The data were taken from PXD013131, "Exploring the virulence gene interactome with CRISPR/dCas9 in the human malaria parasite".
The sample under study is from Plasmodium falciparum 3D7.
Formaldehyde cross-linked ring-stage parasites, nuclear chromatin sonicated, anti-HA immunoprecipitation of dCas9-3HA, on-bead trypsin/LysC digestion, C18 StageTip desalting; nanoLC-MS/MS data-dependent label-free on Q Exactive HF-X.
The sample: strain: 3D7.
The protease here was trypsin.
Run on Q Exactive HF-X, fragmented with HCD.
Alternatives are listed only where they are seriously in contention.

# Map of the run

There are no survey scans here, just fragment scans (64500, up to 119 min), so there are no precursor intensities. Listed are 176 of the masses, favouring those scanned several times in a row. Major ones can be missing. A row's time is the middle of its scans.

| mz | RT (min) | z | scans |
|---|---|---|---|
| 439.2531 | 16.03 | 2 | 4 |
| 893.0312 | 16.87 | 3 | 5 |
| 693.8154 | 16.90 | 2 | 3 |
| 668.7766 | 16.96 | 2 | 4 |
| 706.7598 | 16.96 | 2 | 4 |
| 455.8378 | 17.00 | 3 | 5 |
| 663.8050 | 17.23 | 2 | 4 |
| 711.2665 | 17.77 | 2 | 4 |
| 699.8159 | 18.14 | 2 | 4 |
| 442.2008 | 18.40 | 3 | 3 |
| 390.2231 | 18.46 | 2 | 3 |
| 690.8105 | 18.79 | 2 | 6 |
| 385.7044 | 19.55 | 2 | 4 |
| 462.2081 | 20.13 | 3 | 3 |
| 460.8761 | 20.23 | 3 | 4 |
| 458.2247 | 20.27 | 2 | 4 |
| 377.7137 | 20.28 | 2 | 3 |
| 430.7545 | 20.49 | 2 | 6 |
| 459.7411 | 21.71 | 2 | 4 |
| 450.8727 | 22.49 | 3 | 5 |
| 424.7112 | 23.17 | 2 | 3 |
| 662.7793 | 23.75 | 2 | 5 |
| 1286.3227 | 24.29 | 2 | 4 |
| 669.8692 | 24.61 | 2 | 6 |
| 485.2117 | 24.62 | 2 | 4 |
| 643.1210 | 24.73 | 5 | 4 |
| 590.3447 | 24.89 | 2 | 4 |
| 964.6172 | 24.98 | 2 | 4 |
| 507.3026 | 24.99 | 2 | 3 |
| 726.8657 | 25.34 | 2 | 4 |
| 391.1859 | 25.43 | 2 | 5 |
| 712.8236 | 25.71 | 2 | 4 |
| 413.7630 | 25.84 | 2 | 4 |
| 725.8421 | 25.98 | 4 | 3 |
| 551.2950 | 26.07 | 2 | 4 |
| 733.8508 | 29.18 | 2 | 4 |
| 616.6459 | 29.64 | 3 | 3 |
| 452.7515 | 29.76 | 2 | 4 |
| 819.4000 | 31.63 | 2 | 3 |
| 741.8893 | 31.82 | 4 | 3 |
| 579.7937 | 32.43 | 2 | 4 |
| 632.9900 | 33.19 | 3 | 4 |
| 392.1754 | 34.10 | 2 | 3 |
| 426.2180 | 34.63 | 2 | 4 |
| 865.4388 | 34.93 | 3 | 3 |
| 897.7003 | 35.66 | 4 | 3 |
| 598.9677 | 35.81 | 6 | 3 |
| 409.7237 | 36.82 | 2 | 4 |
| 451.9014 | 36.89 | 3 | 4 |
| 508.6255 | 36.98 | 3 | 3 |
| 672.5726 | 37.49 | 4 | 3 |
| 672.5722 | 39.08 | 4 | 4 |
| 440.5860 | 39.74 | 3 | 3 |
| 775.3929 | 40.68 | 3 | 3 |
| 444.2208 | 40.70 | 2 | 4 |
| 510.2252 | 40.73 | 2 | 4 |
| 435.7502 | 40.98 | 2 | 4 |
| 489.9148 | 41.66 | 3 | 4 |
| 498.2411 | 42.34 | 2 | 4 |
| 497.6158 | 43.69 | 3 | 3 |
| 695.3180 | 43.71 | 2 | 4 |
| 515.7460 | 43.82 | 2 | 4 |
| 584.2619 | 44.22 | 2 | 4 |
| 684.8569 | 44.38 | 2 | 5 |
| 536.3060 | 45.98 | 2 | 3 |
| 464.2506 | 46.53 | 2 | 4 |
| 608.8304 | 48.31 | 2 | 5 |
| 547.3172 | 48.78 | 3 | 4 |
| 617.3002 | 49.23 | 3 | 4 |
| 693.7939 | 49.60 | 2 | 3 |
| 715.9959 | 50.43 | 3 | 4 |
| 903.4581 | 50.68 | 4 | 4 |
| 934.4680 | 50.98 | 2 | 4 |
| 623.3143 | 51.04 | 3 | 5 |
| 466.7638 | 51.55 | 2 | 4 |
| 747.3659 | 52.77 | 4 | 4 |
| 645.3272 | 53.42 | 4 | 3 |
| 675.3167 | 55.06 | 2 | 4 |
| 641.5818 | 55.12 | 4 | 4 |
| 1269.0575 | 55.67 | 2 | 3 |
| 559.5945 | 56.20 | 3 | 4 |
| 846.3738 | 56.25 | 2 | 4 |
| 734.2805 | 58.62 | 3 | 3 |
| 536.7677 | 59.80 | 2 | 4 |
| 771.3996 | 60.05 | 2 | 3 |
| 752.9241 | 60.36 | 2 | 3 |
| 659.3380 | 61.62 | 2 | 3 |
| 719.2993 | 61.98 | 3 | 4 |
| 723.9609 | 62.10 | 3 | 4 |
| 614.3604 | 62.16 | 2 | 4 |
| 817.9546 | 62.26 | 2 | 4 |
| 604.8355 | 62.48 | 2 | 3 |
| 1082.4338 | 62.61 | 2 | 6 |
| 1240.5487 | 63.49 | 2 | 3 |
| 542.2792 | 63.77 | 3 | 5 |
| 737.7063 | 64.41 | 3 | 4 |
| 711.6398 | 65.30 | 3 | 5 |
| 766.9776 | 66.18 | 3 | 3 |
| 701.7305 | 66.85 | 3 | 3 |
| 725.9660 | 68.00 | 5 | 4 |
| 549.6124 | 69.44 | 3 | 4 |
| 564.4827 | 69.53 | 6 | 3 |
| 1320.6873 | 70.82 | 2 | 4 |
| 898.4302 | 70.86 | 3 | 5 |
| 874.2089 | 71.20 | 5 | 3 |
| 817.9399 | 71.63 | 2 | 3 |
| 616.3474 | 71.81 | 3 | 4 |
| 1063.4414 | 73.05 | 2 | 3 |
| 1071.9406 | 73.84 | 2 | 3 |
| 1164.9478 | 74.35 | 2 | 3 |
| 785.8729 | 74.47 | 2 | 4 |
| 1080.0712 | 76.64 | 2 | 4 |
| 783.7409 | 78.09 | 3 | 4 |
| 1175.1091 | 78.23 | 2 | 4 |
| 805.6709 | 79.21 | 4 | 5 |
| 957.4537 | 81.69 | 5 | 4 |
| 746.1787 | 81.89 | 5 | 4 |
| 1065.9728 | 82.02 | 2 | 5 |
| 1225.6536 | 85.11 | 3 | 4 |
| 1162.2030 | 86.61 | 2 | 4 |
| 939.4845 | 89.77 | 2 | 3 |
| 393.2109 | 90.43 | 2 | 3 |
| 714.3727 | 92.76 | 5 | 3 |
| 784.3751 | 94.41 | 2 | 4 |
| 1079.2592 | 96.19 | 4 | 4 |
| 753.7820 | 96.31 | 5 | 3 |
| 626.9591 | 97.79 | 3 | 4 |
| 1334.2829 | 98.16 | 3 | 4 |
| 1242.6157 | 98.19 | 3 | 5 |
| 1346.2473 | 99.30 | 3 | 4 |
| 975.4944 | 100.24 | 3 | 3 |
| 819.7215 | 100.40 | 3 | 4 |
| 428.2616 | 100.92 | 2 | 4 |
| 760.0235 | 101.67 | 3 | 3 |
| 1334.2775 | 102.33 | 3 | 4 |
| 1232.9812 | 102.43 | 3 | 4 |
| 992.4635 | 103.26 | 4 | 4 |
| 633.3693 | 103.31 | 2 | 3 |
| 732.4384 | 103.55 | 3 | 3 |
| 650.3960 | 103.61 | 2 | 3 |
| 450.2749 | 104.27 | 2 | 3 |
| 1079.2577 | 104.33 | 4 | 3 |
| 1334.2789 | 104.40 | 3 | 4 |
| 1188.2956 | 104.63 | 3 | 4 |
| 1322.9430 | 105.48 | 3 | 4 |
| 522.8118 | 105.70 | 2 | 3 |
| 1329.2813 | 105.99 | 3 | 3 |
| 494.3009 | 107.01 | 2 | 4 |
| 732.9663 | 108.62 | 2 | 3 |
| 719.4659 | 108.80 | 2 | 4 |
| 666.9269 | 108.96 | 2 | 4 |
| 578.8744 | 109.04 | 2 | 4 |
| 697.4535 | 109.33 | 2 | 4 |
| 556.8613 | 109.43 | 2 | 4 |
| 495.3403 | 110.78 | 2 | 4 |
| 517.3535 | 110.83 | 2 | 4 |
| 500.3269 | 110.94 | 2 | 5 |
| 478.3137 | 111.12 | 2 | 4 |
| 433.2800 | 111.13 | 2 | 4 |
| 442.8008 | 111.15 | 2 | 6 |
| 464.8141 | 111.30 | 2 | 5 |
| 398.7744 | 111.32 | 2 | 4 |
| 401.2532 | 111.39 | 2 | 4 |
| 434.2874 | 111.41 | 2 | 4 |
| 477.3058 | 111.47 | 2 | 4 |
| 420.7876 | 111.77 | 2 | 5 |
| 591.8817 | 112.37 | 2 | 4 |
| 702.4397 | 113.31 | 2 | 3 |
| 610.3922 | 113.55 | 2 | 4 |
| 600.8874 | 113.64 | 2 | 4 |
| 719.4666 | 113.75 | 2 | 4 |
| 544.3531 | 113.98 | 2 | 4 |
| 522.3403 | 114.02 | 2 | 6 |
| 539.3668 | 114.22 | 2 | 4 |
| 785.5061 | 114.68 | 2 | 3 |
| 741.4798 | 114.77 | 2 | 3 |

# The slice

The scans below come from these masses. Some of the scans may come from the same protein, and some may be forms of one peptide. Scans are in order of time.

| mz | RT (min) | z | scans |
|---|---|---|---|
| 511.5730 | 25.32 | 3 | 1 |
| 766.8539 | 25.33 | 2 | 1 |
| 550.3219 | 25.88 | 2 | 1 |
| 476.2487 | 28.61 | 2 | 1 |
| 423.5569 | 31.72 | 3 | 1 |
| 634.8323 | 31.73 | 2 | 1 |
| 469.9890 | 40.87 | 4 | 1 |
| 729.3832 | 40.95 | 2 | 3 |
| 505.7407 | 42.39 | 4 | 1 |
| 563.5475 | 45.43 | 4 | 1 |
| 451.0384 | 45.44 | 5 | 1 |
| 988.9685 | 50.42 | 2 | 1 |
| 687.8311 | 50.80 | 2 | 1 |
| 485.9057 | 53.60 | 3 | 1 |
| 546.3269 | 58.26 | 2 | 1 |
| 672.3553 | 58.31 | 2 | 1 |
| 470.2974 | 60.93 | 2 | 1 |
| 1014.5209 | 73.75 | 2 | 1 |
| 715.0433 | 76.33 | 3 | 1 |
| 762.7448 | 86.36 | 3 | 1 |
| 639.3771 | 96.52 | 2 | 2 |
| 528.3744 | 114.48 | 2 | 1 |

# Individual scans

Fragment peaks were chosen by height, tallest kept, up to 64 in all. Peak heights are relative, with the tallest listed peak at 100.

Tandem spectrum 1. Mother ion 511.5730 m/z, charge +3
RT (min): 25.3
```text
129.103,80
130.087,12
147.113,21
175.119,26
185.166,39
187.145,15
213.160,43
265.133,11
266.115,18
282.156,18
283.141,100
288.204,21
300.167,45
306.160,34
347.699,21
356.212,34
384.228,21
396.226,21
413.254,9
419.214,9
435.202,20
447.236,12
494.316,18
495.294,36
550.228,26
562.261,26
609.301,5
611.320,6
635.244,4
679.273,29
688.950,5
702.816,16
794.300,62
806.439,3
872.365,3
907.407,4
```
Best candidate: KDREPIDEDEMR - 0.99
Fragment ions: 175.119 (y1); 306.160 (y2); 419.214 (b7-NH3++); 435.202 (y3); 550.228 (y4); 609.301 (b5-NH3); 679.273 (y5); 794.300 (y6)

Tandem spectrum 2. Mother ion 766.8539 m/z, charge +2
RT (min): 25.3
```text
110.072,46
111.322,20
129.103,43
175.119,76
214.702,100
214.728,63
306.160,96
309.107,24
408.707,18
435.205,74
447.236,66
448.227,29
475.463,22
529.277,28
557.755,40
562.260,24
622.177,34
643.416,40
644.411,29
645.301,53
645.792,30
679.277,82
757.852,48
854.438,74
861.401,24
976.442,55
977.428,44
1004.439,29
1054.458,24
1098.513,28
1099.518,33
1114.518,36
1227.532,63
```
The same neutral mass as scan 1, in a different charge state and at about the same time. The peaks in common include that scan's y1, y2, y3 and y5.
Best candidate: KDREPIDEDEMR - 0.99
Fragment ions: 175.119 (y1); 306.160 (y2); 435.205 (y3); 529.277 (b4); 645.301 (y10++); 679.277 (y5); 757.852 (p-H2O++); 854.438 (b7); 1004.439 (y8); 1098.513 (b9); 1099.518 (b9 isotope)

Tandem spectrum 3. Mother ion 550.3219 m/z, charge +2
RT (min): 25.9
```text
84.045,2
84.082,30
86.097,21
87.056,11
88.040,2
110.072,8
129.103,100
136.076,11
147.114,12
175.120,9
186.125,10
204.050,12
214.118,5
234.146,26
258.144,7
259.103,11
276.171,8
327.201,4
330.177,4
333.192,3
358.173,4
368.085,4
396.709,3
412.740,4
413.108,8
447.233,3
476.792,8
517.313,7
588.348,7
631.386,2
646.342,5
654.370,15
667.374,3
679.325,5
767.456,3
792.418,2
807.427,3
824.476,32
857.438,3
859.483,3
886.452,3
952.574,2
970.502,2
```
Best candidate: FKGLHQITR - 0.99
Fragment ions: 84.045 (Imm-Q-NH3); 84.082 (Imm-K-NH3); 86.097 (Imm-L/I); 110.072 (Imm-H); 175.120 (y1); 276.171 (b2); 333.192 (b3); 412.740 (b7++); 476.792 (y8++); 517.313 (y4); 654.370 (y5); 767.456 (y6); 824.476 (b7); 952.574 (y8)

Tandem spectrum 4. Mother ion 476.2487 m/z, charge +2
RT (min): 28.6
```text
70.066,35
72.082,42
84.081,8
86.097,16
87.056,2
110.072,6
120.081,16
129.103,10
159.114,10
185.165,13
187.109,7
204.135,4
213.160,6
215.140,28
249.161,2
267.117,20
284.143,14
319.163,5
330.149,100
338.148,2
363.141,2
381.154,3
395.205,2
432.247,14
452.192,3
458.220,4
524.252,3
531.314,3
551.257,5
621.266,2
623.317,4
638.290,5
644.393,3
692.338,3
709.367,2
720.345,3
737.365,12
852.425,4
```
Best candidate: VSVAHENPV - 0.99
Fragment ions: 70.066 (Imm-P); 72.082 (Imm-V); 87.056 (Imm-N); 110.072 (Imm-H); 159.114 (a2); 187.109 (b2); 215.140 (y2); 338.148 (int. AHE); 363.141 (int. HEN-H2O); 381.154 (int. HEN); 395.205 (int. SVAH); 452.192 (int. AHEN); 623.317 (b6); 709.367 (a7); 737.365 (b7); 852.425 (y8)

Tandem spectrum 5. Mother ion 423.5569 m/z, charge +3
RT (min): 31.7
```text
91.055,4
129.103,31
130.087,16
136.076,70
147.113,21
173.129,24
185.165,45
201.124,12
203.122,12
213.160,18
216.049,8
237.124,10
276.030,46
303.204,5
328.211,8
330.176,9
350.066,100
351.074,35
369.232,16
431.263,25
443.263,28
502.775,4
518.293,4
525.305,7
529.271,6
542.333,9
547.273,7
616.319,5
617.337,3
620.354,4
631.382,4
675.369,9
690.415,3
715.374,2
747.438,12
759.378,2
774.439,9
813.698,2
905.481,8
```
Best candidate: YTVMVKEDGVK - 0.99
Fragment ions: 129.103 (y1-H2O); 130.087 (y1-NH3); 136.076 (Imm-Y); 147.113 (y1); 237.124 (a2); 303.204 (y3); 502.775 (y9++); 547.273 (y5); 675.369 (y6); 774.439 (y7); 905.481 (y8)

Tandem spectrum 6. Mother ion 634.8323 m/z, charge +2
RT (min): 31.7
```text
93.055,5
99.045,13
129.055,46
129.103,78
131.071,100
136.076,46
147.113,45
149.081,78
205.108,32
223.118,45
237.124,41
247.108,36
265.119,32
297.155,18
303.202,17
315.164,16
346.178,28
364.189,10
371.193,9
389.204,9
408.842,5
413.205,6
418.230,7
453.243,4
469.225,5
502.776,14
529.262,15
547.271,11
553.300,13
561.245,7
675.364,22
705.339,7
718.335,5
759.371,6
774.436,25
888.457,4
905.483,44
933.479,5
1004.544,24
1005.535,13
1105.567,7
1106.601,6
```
Same neutral mass as scan 5, at another charge and at about the same time. Recurring here: that scan's y1, y3, y5, y6, y7, y8 and y9++.
Best candidate: YTVMVKEDGVK - 0.99
Fragment ions: 129.103 (y1-H2O); 136.076 (Imm-Y); 147.113 (y1); 237.124 (a2); 247.108 (b2-H2O); 265.119 (b2); 303.202 (y3); 346.178 (b3-H2O); 364.189 (b3); 418.230 (y4); 453.243 (y8++); 502.776 (y9++); 529.262 (y5-H2O); 547.271 (y5); 553.300 (y10++); 675.364 (y6); 774.436 (y7); 888.457 (y8-NH3); 905.483 (y8); 1004.544 (y9)

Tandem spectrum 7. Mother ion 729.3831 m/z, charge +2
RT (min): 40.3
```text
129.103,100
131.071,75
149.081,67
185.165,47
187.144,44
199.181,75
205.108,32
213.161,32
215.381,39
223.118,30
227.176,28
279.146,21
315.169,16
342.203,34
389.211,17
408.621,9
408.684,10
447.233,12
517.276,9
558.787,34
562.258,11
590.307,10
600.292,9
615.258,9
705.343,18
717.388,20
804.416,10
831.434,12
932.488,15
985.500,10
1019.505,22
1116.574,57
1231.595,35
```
Best candidate: ILDPSTNSLQQNK - 0.99
Fragment ions: 129.103 (y1-H2O); 199.181 (a2); 227.176 (b2); 315.169 (int. NSL); 342.203 (b3); 389.211 (y3); 517.276 (y4); 558.787 (y10++); 717.388 (y6); 831.434 (y7); 932.488 (y8); 1019.505 (y9); 1116.574 (y10); 1231.595 (y11)

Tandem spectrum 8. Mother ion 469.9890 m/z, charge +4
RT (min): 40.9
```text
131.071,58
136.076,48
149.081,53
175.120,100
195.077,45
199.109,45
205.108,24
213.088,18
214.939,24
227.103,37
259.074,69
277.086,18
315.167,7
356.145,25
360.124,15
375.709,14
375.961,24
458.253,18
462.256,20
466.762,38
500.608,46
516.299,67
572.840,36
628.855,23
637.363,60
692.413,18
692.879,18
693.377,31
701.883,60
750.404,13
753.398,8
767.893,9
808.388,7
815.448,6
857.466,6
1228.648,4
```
Best candidate: EM[+15.9949]TPEEIVNSRPFRR - 0.99
Fragment ions: 175.120 (y1); 199.109 (int. TP); 213.088 (b2-CH4SO); 227.103 (int. PE); 259.074 (b2-H2O); 277.086 (b2); 356.145 (int. PEE); 360.124 (b3-H2O); 375.709 (y12++++); 375.961 (y12++++ isotope); 458.253 (y7-NH3++); 466.762 (y7++); 500.608 (y12+++); 516.299 (y8++); 572.840 (y9++); 637.363 (y10++); 692.879 (y11-H2O++); 701.883 (y11++); 750.404 (y12++)

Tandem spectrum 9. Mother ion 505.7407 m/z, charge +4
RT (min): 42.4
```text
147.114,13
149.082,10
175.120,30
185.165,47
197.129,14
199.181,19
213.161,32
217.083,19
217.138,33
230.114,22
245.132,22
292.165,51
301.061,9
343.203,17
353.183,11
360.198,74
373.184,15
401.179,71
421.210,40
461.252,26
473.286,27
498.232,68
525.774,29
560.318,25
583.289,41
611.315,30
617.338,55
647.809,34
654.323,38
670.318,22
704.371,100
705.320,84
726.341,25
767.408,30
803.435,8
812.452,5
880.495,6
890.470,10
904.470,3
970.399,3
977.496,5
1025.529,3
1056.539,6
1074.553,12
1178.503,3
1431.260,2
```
Best candidate: DREPIDEDEMRITSTGR - 0.99
Fragment ions: 175.120 (y1); 373.184 (a3); 401.179 (b3); 461.252 (y8++); 498.232 (b4); 525.774 (y9++); 583.289 (y10++); 611.315 (b5); 647.809 (y11++); 705.320 (y12++); 726.341 (b6); 904.470 (y8-NH3)

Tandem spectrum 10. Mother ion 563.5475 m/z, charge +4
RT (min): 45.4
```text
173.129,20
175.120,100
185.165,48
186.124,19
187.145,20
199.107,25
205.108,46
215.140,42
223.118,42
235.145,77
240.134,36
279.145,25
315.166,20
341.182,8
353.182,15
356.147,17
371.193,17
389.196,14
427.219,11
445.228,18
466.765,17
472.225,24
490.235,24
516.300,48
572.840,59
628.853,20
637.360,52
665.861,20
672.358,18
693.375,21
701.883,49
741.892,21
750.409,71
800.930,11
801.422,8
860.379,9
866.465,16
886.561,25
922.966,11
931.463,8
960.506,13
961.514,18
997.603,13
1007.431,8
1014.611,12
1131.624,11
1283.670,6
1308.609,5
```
Relative to scan 8, this peptide measures about 374.23 Da heavier. The peaks in common include that scan's y1, y7++, y8++, y9++, y10++, y11++ and y12++.
Best candidate: YVKEMTPEEIVNSRPFRR - 0.99
Fragment ions: 175.120 (y1); 199.107 (int. TP); 235.145 (a2); 356.147 (int. PEE); 466.765 (y7++); 490.235 (int. KEMT); 516.300 (y8++); 572.840 (y9++); 628.853 (y10-NH3++); 637.360 (y10++); 693.375 (y11-NH3++); 701.883 (y11++); 741.892 (y12-NH3++); 750.409 (y12++); 800.930 (y13++); 866.465 (y14++)

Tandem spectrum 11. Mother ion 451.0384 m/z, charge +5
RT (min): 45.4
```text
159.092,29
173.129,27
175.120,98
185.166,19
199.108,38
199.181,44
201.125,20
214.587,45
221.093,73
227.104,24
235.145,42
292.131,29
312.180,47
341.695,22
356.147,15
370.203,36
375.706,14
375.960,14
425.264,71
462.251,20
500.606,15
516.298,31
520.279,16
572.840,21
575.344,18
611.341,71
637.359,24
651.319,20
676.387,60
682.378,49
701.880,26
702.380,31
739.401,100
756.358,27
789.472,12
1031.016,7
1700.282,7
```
The same neutral mass as scan 10, in a different charge state and at about the same time. Recurring here: scan 10's y1, y8++, y9++, y10++ and y11++.
Best candidate: YVKEMTPEEIVNSRPFRR - 0.99
Fragment ions: 175.120 (y1); 235.145 (a2); 356.147 (int. PEE); 500.606 (y12+++); 516.298 (y8++); 520.279 (b4); 572.840 (y9++); 575.344 (y4); 637.359 (y10++); 651.319 (b5); 701.880 (y11++); 702.380 (y11++ isotope)

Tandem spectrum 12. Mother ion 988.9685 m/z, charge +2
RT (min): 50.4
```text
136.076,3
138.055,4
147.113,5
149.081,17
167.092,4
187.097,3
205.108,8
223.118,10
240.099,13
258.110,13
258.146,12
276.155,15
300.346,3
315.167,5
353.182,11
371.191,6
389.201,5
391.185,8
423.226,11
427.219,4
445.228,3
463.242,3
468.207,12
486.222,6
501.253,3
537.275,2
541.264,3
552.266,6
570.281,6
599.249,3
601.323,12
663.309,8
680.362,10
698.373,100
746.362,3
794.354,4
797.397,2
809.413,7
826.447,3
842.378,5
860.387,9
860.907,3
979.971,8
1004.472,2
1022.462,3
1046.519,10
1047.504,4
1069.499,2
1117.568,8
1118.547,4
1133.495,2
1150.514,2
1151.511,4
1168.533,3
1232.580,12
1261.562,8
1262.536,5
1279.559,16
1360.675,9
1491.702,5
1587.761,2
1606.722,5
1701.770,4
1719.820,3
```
Best candidate: EQLDMKDAGYQPPLDEK - 0.99
Fragment ions: 136.076 (Imm-Y); 147.113 (y1); 240.099 (b2-H2O); 258.110 (b2); 258.146 (y2-H2O); 276.155 (y2); 315.167 (int. KDA); 353.182 (b3-H2O); 371.191 (b3); 391.185 (y3); 423.226 (int. PPLD); 468.207 (b4-H2O); 486.222 (b4); 552.266 (int. PPLDE); 599.249 (b5-H2O); 601.323 (y5); 680.362 (y6-H2O); 698.373 (y6); 746.362 (y13++); 809.413 (y7-NH3); 842.378 (b7-H2O); 860.387 (b7); 979.971 (p-H2O++); 1046.519 (y9); 1117.568 (y10); 1133.495 (b10-H2O); 1151.511 (b10); 1232.580 (y11); 1261.562 (b11-H2O); 1262.536 (b11-NH3); 1279.559 (b11); 1360.675 (y12); 1491.702 (y13); 1606.722 (y14); 1701.770 (b15); 1719.820 (y15)

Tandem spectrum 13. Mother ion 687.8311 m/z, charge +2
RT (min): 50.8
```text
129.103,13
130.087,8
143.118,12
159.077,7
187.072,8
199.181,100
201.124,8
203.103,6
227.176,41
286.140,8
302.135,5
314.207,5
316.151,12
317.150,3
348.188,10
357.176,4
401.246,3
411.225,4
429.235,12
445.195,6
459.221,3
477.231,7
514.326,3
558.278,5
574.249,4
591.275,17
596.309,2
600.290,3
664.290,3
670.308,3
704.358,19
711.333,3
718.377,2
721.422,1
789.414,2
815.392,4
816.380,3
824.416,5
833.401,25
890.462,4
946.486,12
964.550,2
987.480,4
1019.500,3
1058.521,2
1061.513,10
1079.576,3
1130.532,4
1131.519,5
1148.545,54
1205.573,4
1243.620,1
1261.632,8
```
Best candidate: TTNAYLDSFTNK - 0.90
Fragment ions: 129.103 (y1-H2O); 130.087 (y1-NH3); 203.103 (b2); 317.150 (b3); 596.309 (y5); 711.333 (y6); 824.416 (y7); 987.480 (y8); 1058.521 (y9)
Looks chimeric with: ILSDIELNENSK (2+), giving 227.176 (b2); 314.207 (b3); 348.188 (y3); 429.235 (b4); 477.231 (y4); 591.275 (y5); 704.358 (y6); 833.401 (y7); 946.486 (y8); 1061.513 (y9); 1148.545 (y10); 1261.632 (y11)

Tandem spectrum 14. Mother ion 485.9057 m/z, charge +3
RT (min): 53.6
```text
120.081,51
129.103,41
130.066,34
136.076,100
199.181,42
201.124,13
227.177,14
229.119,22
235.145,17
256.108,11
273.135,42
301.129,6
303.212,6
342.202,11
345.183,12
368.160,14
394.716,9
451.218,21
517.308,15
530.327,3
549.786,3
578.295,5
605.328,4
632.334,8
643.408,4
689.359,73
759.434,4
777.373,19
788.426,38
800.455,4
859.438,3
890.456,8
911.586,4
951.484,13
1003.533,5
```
Best candidate: NWGFYVGDDVKR - 0.99
Fragment ions: 120.081 (Imm-F); 136.076 (Imm-Y); 273.135 (a2); 301.129 (b2); 303.212 (y2); 345.183 (y6++); 368.160 (int. GFY); 394.716 (y7++); 517.308 (y4); 549.786 (y9++); 578.295 (y10++); 632.334 (y5); 689.359 (y6); 788.426 (y7); 951.484 (y8)

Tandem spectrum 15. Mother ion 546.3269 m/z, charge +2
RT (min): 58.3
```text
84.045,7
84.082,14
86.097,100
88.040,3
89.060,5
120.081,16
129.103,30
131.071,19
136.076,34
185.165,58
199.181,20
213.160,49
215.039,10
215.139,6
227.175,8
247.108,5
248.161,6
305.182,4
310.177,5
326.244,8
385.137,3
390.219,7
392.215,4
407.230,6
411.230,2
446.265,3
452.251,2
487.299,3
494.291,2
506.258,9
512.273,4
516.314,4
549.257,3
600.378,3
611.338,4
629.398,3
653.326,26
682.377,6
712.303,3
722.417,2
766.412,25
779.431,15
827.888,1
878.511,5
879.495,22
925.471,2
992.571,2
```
Best candidate: VLIIFNSASK - 0.99
Fragment ions: 84.082 (Imm-K-NH3); 86.097 (Imm-L/I); 120.081 (Imm-F); 129.103 (y1-H2O); 185.165 (a2); 199.181 (int. LI-CO); 213.160 (b2); 227.175 (int. LI); 305.182 (y3); 326.244 (b3); 392.215 (y4); 506.258 (y5); 653.326 (y6); 766.412 (y7); 879.495 (y8); 992.571 (y9)

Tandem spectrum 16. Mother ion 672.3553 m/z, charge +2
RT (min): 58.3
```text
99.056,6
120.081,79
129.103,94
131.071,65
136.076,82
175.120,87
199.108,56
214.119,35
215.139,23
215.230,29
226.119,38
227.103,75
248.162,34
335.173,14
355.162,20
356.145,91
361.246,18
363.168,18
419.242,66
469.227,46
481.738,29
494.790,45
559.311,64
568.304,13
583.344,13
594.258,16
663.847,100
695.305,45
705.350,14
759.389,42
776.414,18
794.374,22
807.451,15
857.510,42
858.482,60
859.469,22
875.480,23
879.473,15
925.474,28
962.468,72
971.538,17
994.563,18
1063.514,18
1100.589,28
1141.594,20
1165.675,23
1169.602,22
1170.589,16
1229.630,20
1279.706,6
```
Best candidate: PEEIVNSRPFR - 0.99
Fragment ions: 120.081 (Imm-F); 175.120 (y1); 199.108 (a2); 214.119 (int. VN); 227.103 (b2); 356.145 (b3); 419.242 (y3); 469.227 (b4); 494.790 (y8++); 559.311 (y9++); 568.304 (b5); 663.847 (p-NH3++); 759.389 (y6-NH3); 776.414 (y6); 875.480 (y7); 925.474 (b8); 971.538 (y8-NH3); 1100.589 (y9-NH3); 1169.602 (b10); 1229.630 (y10-NH3)

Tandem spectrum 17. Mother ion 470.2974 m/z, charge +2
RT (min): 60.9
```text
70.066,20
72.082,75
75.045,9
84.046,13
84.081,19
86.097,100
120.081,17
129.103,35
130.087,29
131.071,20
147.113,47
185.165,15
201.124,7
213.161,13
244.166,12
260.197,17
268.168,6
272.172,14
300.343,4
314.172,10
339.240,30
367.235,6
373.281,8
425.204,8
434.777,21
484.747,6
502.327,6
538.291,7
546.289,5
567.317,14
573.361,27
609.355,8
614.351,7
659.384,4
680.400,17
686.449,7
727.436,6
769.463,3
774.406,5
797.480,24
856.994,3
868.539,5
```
Best candidate: AVT[-18.0106]LAEIIK - 0.85
Fragment ions: 72.082 (Imm-V); 84.046 (Imm-E-H2O); 84.081 (Imm-K-NH3); 86.097 (Imm-L/I); 129.103 (y1-H2O); 130.087 (y1-NH3); 147.113 (y1); 260.197 (y2); 268.168 (int. T[-18.0106]LA); 314.172 (int. LAE); 339.240 (a4); 367.235 (b4); 373.281 (y3); 434.777 (y8++); 502.327 (y4); 567.317 (b6); 573.361 (y5); 680.400 (b7); 686.449 (y6)

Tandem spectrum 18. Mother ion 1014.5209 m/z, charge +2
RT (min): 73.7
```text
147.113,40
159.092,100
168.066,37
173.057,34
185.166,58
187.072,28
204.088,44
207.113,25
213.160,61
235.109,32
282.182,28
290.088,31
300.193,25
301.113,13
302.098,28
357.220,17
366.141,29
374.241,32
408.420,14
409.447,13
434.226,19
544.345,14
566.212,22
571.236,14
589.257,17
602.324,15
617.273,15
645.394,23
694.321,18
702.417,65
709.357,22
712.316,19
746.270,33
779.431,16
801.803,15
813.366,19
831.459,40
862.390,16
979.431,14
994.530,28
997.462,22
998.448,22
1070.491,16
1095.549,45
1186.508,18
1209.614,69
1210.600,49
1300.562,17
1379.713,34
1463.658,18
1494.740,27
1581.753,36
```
Best candidate: VLSFSDGLNTYEGTGIQVK - 0.99
Fragment ions: 147.113 (y1); 173.057 (int. DG); 185.166 (a2); 187.072 (int. EG); 207.113 (int. SF-CO); 213.160 (b2); 235.109 (int. SF); 282.182 (b3-H2O); 300.193 (b3); 374.241 (y3); 544.345 (y5); 645.394 (y6); 702.417 (y7); 831.459 (y8); 994.530 (y9); 1209.614 (y11); 1379.713 (y13); 1494.740 (y14)

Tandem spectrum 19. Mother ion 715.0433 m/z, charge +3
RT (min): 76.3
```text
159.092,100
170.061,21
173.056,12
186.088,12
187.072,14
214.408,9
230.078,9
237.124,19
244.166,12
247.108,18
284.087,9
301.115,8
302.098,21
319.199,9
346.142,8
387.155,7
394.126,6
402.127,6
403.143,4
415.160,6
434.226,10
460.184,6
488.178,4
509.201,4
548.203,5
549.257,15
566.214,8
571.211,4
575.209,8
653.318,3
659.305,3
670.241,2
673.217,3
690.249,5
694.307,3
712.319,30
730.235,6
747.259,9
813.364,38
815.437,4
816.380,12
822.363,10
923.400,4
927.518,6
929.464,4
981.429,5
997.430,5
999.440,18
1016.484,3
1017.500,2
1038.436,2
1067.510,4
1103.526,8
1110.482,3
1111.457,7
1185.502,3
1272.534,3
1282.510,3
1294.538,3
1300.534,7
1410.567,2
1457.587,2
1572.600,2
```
Best candidate: IKVSEQELLSSIYDYEVK - 0.90
Fragment ions: 653.318 (y5); 816.380 (y6); 927.518 (b8); 929.464 (y7); 1103.526 (y9)

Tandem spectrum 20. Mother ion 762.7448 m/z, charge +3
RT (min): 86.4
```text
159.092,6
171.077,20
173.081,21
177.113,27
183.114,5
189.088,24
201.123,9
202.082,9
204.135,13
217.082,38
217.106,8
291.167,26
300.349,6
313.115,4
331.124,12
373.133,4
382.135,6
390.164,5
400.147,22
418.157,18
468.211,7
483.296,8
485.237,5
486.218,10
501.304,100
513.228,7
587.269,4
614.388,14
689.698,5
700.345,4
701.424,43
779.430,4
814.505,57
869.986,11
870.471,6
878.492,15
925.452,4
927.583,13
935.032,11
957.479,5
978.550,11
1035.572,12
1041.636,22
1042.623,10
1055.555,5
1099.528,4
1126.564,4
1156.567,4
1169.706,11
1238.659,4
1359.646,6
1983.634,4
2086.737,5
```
Best candidate: TDNSIQDETLKNILSLPLSGK - 0.99
Fragment ions: 183.114 (int. SI-H2O); 189.088 (a2); 201.123 (int. SI); 202.082 (int. NS); 204.135 (y2); 217.082 (b2); 291.167 (y3); 313.115 (b3-H2O); 331.124 (b3); 373.133 (int. QDE); 390.164 (a4); 400.147 (b4-H2O); 418.157 (b4); 483.296 (y5-H2O); 486.218 (int. IQDE); 501.304 (y5); 513.228 (b5-H2O); 614.388 (y6); 701.424 (y7); 814.505 (y8); 869.986 (y16-NH3++); 878.492 (y16++); 927.583 (y9); 935.032 (y17++); 978.550 (y18++); 1035.572 (y19++); 1041.636 (y10); 1169.706 (y11); 1359.646 (b12)

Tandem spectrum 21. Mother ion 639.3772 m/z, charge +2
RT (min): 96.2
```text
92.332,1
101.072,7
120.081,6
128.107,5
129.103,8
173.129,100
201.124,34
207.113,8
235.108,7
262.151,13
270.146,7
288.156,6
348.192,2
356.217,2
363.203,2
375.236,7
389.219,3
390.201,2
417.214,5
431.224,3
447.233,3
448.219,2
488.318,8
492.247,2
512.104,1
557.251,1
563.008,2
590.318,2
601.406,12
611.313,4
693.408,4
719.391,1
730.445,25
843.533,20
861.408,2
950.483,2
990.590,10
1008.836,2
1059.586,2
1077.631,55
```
Best candidate: TVSFIEILLSR - 0.99
Fragment ions: 120.081 (Imm-F); 173.129 (a2); 201.124 (b2); 207.113 (int. SF-CO); 235.108 (int. SF); 262.151 (y2); 270.146 (b3-H2O); 288.156 (b3); 348.192 (int. SFI); 356.217 (int. IEI); 375.236 (y3); 390.201 (int. FIE); 417.214 (b4-H2O); 488.318 (y4); 601.406 (y5); 730.445 (y6); 843.533 (y7); 990.590 (y8); 1077.631 (y9)

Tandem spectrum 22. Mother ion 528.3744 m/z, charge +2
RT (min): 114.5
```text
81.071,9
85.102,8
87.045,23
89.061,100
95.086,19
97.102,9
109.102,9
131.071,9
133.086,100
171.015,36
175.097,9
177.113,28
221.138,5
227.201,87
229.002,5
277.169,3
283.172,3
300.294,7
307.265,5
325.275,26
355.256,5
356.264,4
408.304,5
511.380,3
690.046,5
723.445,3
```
Best candidate: unassigned

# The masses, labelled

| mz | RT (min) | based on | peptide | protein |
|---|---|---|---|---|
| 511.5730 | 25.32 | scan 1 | KDREPIDEDEMR | ALBA1 |
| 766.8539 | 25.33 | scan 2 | KDREPIDEDEMR | ALBA1 |
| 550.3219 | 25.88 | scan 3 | FKGLHQITR | ALBA1 |
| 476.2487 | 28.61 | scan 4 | VSVAHENPV | Palmitoyltransferase (C6KSU5) |
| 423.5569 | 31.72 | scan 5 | YTVMVKEDGVK | Proliferation-associated protein 2g4, putative (Q8ILI2) |
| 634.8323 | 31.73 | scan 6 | YTVMVKEDGVK | Proliferation-associated protein 2g4, putative (Q8ILI2) |
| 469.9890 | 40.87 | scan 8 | EM[+15.9949]TPEEIVNSRPFRR | ALBA1 |
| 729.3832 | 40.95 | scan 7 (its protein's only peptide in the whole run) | ILDPSTNSLQQNK | phosphoinositide 5-phosphatase (Q8IC15) (rests on one peptide) |
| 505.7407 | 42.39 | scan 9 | DREPIDEDEMRITSTGR | ALBA1 |
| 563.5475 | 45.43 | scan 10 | YVKEMTPEEIVNSRPFRR | ALBA1 |
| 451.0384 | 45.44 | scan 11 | YVKEMTPEEIVNSRPFRR | ALBA1 |
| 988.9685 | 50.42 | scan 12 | EQLDMKDAGYQPPLDEK | ALBA1 |
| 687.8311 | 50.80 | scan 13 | TTNAYLDSFTNK | Protein phosphatase PPM5, putative (C0H4T6) |
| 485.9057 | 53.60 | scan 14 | NWGFYVGDDVKR | Palmitoyltransferase (C6KSU5) |
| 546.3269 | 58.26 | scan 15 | VLIIFNSASK | Glutathione peroxidase (Q8I5T2) |
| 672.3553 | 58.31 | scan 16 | PEEIVNSRPFR | ALBA1 |
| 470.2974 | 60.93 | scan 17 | AVT[-18.0106]LAEIIK | ALBA1 |
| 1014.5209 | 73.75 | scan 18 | VLSFSDGLNTYEGTGIQVK | Acyl-CoA synthetase (O96230) |
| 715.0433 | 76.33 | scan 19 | IKVSEQELLSSIYDYEVK | Glutathione peroxidase (Q8I5T2) |
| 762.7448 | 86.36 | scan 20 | TDNSIQDETLKNILSLPLSGK | Proliferation-associated protein 2g4, putative (Q8ILI2) |
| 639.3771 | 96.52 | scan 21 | TVSFIEILLSR | ALBA1 |
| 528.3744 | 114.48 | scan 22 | unlabelled | - |

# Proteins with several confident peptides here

- Scans 1, 2, 3, 8, 9, 10, 11, 12, 16, 17 and 21: 9 peptides of DNA/RNA-binding protein ALBA1 (ALBA1, Q8IAX8). These scans cover residues 3-20, 52-60, 63-71 and 96-141 of its 248 residues.
- Scans 4 and 14: 2 peptides of Palmitoyltransferase (PF3D7_0609800, C6KSU5). These scans cover residues 85-96 and 276-284 of its 284 residues.
- Scans 5, 6 and 20: 2 peptides of Proliferation-associated protein 2g4, putative (PF3D7_1428300, Q8ILI2). These scans cover residues 316-326 and 341-361 of its 377 residues.
- Scans 15 and 19: 2 peptides of Glutathione peroxidase (PF3D7_1212000, Q8I5T2). These scans cover residues 33-50 and 66-75 of its 205 residues.